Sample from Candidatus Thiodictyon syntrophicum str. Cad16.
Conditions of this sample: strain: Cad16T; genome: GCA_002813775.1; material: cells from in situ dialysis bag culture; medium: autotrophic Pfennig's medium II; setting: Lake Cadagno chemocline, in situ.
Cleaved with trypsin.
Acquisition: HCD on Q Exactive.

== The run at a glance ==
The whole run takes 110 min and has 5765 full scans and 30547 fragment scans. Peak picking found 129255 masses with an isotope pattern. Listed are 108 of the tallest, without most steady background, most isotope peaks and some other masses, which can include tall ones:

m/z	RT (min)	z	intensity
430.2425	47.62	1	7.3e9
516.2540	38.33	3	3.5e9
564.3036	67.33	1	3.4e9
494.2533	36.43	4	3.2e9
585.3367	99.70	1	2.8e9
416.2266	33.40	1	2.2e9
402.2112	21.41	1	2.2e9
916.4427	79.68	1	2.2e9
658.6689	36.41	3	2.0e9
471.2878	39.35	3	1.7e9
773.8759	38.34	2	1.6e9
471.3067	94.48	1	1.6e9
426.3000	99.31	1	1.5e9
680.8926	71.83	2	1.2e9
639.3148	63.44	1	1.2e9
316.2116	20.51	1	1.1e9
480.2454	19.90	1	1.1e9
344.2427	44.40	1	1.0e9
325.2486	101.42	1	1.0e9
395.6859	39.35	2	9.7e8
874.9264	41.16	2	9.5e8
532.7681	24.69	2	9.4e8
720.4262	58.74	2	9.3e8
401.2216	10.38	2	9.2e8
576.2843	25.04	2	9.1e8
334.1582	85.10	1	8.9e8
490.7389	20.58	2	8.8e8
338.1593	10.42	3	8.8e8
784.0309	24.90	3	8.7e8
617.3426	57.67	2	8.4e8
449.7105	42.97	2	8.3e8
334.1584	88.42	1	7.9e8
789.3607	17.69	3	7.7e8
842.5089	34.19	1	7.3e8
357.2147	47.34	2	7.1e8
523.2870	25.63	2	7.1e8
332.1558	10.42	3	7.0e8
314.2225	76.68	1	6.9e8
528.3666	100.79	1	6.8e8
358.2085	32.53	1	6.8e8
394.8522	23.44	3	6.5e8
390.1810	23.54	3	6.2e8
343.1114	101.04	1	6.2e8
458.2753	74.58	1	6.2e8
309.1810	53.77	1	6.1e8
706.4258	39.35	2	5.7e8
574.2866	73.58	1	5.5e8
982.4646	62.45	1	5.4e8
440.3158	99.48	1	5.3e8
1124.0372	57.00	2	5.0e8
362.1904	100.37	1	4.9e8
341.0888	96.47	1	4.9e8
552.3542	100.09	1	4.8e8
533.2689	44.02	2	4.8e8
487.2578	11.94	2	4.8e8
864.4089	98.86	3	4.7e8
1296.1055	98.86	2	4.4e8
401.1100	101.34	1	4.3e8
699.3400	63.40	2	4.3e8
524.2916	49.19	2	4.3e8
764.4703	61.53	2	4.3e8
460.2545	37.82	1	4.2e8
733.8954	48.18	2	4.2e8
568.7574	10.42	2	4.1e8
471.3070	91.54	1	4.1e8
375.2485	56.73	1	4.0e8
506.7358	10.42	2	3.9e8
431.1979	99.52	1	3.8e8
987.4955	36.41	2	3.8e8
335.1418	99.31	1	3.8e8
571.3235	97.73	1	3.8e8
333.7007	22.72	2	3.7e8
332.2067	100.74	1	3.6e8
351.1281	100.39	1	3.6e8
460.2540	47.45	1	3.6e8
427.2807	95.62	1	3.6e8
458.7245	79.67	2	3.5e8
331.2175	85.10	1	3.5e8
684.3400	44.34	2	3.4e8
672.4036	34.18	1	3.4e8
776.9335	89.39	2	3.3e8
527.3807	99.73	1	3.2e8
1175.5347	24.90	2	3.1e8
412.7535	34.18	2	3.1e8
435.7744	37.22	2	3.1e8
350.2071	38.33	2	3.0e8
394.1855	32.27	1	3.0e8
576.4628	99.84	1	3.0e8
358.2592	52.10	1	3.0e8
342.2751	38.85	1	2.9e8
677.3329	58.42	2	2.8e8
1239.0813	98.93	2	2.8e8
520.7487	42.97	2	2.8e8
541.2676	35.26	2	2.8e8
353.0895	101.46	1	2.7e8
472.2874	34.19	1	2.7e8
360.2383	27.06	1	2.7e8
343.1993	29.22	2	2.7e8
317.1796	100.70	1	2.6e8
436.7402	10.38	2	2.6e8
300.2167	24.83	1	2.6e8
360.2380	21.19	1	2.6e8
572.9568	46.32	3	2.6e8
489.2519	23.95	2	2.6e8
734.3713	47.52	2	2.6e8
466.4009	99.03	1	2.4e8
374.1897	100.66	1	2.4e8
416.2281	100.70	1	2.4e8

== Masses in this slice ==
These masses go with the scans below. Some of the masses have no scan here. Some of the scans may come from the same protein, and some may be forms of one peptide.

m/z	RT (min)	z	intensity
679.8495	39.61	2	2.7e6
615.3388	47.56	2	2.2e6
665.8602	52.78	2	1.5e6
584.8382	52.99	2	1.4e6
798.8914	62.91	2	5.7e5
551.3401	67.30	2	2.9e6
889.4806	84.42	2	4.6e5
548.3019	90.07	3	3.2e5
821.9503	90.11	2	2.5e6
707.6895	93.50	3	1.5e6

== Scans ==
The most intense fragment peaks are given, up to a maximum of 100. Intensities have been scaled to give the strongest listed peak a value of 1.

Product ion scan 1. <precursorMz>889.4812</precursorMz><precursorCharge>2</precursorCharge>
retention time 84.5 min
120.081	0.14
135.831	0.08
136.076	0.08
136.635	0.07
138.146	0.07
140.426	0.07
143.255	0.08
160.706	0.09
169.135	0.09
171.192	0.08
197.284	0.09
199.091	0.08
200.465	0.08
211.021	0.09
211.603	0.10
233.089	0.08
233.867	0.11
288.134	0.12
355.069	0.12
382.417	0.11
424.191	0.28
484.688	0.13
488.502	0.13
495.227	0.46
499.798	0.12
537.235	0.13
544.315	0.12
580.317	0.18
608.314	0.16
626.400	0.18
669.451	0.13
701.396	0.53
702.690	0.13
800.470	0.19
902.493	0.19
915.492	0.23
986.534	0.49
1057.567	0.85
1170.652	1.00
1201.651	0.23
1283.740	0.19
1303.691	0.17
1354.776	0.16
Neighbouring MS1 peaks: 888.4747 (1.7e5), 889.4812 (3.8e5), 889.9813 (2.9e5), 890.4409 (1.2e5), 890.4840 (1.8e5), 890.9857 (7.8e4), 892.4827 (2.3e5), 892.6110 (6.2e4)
Peptide: M[Oxidation]LYAIIAADVPGSLTAR, 99%
Source protein: YCII-related domain-containing protein (THSYN_19475, A0A2K8UBD8, Candidatus Thiodictyon)
Assignments:
136.076	Y immonium
424.191	b3
495.227	b4
544.315	b5-64
580.317	a5
608.314	b5
701.396	y7
800.470	y8
915.492	y9
986.534	y10
1057.567	y11
1170.652	y12
1283.740	y13
1354.776	y14

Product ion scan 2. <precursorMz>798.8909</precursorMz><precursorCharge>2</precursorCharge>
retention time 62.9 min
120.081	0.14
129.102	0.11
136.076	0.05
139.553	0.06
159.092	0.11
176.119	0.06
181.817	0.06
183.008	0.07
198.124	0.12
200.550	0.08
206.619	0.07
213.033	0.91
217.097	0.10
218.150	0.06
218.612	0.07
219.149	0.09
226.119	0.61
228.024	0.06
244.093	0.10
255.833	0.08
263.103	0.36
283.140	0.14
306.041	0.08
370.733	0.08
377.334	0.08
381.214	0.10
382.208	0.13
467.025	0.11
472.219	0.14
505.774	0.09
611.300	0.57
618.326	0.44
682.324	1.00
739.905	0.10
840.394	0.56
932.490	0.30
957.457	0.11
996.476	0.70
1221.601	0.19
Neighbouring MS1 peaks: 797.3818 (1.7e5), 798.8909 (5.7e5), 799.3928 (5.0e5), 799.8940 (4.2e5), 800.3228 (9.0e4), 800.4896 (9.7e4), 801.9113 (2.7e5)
Peptide: FDLPQGVSAPGM[Oxidation]YAK, 98%
Source protein: Efflux transporter periplasmic adaptor subunit (THSYN_13845, A0A2K8U8Q1, Candidatus Thiodictyon)
Assignments:
120.081	F immonium
129.102	y1-18
136.076	Y immonium
198.124	internal-PQ-28
218.150	y2
226.119	internal-PQ
263.103	b2
283.140	internal-PQG
381.214	y3
382.208	internal-PQGV
611.300	y12^2
618.326	y6-64
682.324	y6
840.394	y8
932.490	y10-64
996.476	y10
1221.601	y12

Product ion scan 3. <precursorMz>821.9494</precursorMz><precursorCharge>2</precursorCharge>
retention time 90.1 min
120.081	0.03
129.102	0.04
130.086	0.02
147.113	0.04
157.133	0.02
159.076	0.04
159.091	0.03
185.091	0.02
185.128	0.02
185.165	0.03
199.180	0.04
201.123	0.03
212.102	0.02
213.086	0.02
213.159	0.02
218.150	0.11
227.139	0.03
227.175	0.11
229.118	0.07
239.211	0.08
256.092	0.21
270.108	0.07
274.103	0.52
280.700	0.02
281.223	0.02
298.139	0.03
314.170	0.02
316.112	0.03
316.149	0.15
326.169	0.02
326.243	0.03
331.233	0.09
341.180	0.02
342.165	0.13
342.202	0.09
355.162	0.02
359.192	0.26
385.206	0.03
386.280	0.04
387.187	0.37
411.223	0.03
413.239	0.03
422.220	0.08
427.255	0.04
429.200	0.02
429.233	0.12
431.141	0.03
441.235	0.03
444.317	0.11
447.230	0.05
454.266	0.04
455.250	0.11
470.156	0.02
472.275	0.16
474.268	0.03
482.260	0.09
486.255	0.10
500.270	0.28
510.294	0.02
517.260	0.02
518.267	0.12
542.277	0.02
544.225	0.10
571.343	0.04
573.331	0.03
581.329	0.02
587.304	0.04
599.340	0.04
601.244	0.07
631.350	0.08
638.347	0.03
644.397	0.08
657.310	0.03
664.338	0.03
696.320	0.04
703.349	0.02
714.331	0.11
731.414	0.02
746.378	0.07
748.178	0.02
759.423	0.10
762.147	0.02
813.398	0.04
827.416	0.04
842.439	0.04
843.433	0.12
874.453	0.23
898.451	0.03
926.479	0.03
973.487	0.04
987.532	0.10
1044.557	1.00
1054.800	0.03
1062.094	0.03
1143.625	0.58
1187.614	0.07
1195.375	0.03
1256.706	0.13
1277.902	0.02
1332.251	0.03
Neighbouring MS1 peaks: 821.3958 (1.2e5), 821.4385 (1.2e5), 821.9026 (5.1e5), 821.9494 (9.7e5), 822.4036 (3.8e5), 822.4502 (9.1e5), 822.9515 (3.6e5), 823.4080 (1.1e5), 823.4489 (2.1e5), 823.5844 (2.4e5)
Peptide: ASDLLVGIDDAELLAK, 99%
Source protein: Efflux transporter periplasmic adaptor subunit (THSYN_13845, A0A2K8U8Q1, Candidatus Thiodictyon)
Assignments:
129.102	y1-18
130.086	y1-17
147.113	y1
157.133	internal-LA-28
159.076	b2
185.128	internal-LA
185.165	internal-LV-28
199.180	internal-LL-28
201.123	y2-17
213.159	internal-LV
218.150	y2
227.175	internal-LL
229.118	internal-DL
256.092	b3-18
274.103	b3
298.139	internal-SDL-18
314.170	internal-AEL
316.112	internal-DAE
316.149	internal-SDL
326.243	internal-LLV
331.233	y3
342.202	internal-DLL
359.192	a4
385.206	internal-VGID
387.187	b4
427.255	internal-AELL
429.200	internal-DAEL
429.233	internal-SDLL
431.141	internal-DDAE
444.317	y4
472.275	a5
482.260	b5-18
500.270	b5
571.343	a6
581.329	b6-18
599.340	b6
638.347	b7-18
644.397	y6
759.423	y7
874.453	y8
987.532	y9
1044.557	y10
1143.625	y11
1256.706	y12
Likely co-fragmented peptide: DPGWTLSADIPDDLK/2 at m/z 821.90, with b2 213.086, b3 270.108, y5 587.304, y9 973.487, y11 1187.614

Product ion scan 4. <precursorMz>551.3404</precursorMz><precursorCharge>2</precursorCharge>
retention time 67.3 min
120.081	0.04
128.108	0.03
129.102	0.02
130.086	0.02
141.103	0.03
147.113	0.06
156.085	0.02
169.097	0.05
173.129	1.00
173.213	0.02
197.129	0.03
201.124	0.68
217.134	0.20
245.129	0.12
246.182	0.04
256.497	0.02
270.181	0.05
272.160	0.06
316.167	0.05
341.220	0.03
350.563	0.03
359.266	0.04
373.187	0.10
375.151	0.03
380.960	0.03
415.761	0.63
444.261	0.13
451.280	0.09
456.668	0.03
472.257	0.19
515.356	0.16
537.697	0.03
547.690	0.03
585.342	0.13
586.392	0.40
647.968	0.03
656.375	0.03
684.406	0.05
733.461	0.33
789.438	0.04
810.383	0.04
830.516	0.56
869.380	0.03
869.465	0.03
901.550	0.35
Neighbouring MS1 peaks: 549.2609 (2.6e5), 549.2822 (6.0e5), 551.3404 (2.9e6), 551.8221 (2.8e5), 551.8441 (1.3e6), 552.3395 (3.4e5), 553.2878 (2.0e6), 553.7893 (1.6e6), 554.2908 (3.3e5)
Peptide: SIAPFAGVIVK, 90%
Source protein: Efflux transporter periplasmic adaptor subunit (THSYN_13845, A0A2K8U8Q1, Candidatus Thiodictyon)
Assignments:
120.081	F immonium
129.102	y1-18
130.086	y1-17
141.103	internal-AP-28
147.113	y1
169.097	internal-AP
173.129	a2
201.124	b2
217.134	internal-PF-28
245.129	internal-PF
246.182	y2
270.181	internal-GVI
272.160	b3
316.167	internal-APF
341.220	internal-AGVI
359.266	y3
373.187	internal-PFAG
415.761	y8^2
451.280	y9^2
472.257	internal-PFAGV
515.356	y5
585.342	internal-PFAGVI
586.392	y6
733.461	y7
830.516	y8
901.550	y9

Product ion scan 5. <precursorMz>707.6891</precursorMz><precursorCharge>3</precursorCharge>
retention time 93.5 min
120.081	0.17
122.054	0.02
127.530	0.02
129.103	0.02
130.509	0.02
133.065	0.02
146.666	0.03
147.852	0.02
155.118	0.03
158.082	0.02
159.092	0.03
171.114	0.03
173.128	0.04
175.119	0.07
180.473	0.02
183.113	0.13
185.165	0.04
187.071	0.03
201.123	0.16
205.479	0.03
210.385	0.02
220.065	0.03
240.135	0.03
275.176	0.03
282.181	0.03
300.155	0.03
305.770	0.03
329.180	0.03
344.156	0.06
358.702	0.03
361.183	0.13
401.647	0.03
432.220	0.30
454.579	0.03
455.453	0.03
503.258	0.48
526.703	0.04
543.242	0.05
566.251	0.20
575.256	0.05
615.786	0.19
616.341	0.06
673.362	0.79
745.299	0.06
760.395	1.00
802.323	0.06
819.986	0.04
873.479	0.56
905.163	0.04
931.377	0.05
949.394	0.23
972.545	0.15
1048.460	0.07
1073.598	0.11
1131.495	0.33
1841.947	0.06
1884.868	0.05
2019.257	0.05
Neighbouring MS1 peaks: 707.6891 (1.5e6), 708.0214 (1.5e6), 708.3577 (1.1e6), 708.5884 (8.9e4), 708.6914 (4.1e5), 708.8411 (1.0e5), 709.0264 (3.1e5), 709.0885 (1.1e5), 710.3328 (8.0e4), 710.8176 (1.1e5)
Peptide: IGEDQSDGFVTVLSGLAAGER, 99%
Source protein: Efflux transporter periplasmic adaptor subunit (THSYN_13845, A0A2K8U8Q1, Candidatus Thiodictyon)
Assignments:
120.081	F immonium
171.114	b2
173.128	internal-VT-28
175.119	y1
183.113	internal-VT-18
187.071	internal-GE
201.123	internal-VT
300.155	b3
329.180	internal-SGLA
344.156	y3-17
361.183	y3
432.220	y4
503.258	y5
543.242	b5
616.341	y6
673.362	y7
745.299	b7
760.395	y8
802.323	b8
873.479	y9
931.377	b9-18
949.394	b9
972.545	y10
1048.460	b10
1073.598	y11
1131.495	b11-18

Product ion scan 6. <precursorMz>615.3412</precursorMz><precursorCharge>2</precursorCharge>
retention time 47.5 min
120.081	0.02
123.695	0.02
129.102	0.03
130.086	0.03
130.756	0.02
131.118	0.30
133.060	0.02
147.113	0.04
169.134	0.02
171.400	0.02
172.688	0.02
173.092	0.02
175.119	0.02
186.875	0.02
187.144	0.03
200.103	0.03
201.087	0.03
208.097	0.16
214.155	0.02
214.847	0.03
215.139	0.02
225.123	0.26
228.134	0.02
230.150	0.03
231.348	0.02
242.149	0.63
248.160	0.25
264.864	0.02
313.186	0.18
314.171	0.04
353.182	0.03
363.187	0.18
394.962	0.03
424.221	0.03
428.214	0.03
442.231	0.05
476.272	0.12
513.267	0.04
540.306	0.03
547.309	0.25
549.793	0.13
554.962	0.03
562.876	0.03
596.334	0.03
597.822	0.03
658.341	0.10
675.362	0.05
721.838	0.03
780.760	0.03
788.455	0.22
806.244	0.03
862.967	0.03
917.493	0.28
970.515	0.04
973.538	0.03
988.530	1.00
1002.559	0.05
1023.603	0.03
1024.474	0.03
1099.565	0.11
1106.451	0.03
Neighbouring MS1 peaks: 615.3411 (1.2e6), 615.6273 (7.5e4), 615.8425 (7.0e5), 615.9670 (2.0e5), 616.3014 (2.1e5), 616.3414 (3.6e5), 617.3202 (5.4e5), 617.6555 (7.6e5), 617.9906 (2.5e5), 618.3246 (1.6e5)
Peptide: LQAELQALDTK, 99%
Source protein: Efflux transporter periplasmic adaptor subunit (THSYN_13845, A0A2K8U8Q1, Candidatus Thiodictyon)
Assignments:
129.102	y1-18
130.086	y1-17
147.113	y1
173.092	internal-AE-28
200.103	internal-QA
201.087	internal-AE
214.155	a2
225.123	b2-17
230.150	y2-18
242.149	b2
248.160	y2
313.186	b3
314.171	internal-AEL
363.187	y3
424.221	b4-18
428.214	internal-QALD
442.231	b4
476.272	y4
547.309	y5
549.793	y10-18^2
658.341	y6-17
675.362	y6
788.455	y7
917.493	y8
970.515	y9-18
988.530	y9
1099.565	y10-17

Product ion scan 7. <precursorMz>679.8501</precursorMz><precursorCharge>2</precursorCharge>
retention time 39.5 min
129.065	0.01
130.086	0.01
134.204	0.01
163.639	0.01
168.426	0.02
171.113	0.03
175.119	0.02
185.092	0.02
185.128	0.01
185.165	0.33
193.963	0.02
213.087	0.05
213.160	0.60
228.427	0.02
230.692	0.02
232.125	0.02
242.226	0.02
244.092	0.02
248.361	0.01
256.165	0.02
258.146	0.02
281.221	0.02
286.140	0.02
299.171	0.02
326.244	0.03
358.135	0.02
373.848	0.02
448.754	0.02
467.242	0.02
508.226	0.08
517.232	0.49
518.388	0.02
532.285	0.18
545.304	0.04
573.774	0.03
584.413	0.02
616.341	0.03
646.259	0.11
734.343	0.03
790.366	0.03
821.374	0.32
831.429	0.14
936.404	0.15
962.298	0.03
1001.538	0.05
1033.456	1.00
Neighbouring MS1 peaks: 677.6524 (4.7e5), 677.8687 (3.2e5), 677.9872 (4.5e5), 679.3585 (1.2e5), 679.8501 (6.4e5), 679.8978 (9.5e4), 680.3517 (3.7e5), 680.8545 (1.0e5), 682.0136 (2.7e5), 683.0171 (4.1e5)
Peptide: VLIPDSSDSGAAAR, 99%
Source protein: Efflux transporter periplasmic adaptor subunit (THSYN_13845, A0A2K8U8Q1, Candidatus Thiodictyon)
Assignments:
129.065	internal-GA
175.119	y1
185.092	internal-PD-28
185.165	a2
213.087	internal-PD
213.160	b2
326.244	b3
508.226	y11-18^2
517.232	y11^2
532.285	y6
573.774	y12^2
734.343	y8
821.374	y9
936.404	y10
1033.456	y11

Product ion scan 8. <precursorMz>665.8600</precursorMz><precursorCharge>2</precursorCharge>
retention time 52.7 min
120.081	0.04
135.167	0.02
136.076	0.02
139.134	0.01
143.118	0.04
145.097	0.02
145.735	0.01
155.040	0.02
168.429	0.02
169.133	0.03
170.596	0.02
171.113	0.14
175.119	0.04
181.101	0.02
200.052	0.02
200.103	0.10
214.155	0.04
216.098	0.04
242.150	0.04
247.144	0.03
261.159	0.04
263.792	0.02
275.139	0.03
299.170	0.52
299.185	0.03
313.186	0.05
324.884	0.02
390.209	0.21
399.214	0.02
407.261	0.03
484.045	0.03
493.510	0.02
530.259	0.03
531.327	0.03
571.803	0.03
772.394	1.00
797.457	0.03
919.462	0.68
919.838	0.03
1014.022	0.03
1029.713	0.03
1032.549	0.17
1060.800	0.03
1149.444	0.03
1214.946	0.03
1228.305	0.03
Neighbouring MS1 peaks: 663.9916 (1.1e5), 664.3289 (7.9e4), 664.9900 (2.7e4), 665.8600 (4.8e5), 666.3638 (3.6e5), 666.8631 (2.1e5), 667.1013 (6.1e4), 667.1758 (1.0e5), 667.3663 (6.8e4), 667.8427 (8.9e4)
Peptide: VAQIFPVADSQR, 99%
Source protein: Efflux transporter periplasmic adaptor subunit (THSYN_13845, A0A2K8U8Q1, Candidatus Thiodictyon)
Assignments:
120.081	F immonium
143.118	a2
171.113	b2
175.119	y1
200.103	internal-AQ
214.155	internal-QI-28
216.098	internal-SQ
242.150	internal-QI
261.159	internal-IF
299.170	b3
313.186	internal-AQI
390.209	y3
571.803	y10-18^2
772.394	y7
919.462	y8
1032.549	y9

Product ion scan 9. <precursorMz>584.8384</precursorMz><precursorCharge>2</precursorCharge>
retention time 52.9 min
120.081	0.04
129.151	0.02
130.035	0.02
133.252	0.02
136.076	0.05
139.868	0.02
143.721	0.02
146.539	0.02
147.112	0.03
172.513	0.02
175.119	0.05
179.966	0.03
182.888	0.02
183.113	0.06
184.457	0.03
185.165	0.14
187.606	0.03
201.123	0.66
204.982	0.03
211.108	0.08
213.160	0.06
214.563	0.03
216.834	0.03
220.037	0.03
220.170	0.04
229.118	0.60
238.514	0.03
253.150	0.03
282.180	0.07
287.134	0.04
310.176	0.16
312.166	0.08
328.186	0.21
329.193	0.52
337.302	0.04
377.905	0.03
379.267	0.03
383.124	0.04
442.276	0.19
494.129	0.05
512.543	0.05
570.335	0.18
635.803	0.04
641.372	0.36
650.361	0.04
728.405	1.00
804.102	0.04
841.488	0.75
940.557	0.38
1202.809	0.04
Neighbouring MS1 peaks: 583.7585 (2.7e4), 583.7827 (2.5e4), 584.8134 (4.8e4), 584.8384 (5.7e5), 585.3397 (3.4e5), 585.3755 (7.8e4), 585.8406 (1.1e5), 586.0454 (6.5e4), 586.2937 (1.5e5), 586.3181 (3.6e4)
Peptide: EVVLSAQLPGR, 99%
Source protein: Efflux transporter periplasmic adaptor subunit (THSYN_13845, A0A2K8U8Q1, Candidatus Thiodictyon)
Assignments:
175.119	y1
185.165	internal-VL-28
201.123	a2
211.108	b2-18
213.160	internal-VL
229.118	b2
287.134	internal-SAQ
310.176	b3-18
312.166	y3-17
328.186	b3
329.193	y3
442.276	y4
570.335	y5
641.372	y6
728.405	y7
841.488	y8
940.557	y9

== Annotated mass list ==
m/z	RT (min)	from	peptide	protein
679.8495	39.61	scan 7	VLIPDSSDSGAAAR	Efflux transporter periplasmic adaptor subunit (A0A2K8U8Q1)
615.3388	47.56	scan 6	LQAELQALDTK	Efflux transporter periplasmic adaptor subunit (A0A2K8U8Q1)
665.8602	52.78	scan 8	VAQIFPVADSQR	Efflux transporter periplasmic adaptor subunit (A0A2K8U8Q1)
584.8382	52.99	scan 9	EVVLSAQLPGR	Efflux transporter periplasmic adaptor subunit (A0A2K8U8Q1)
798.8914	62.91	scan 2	FDLPQGVSAPGM[Oxidation]YAK	Efflux transporter periplasmic adaptor subunit (A0A2K8U8Q1)
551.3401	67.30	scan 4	SIAPFAGVIVK	Efflux transporter periplasmic adaptor subunit (A0A2K8U8Q1)
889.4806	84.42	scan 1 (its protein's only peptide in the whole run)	M[Oxidation]LYAIIAADVPGSLTAR	YCII-related domain-containing protein (A0A2K8UBD8) (rests on one peptide)
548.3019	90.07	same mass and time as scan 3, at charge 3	ASDLLVGIDDAELLAK	Efflux transporter periplasmic adaptor subunit (A0A2K8U8Q1)
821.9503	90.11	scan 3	ASDLLVGIDDAELLAK	Efflux transporter periplasmic adaptor subunit (A0A2K8U8Q1)
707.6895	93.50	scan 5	IGEDQSDGFVTVLSGLAAGER	Efflux transporter periplasmic adaptor subunit (A0A2K8U8Q1)

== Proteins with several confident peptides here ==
- Scans 2, 3, 4, 5, 6, 7, 8 and 9: 8 peptides of Efflux transporter periplasmic adaptor subunit (THSYN_13845, A0A2K8U8Q1, Candidatus Thiodictyon). These scans cover residues 58-68, 82-97, 183-193, 199-209, 268-279, 286-314 and 349-369 of its 390 residues.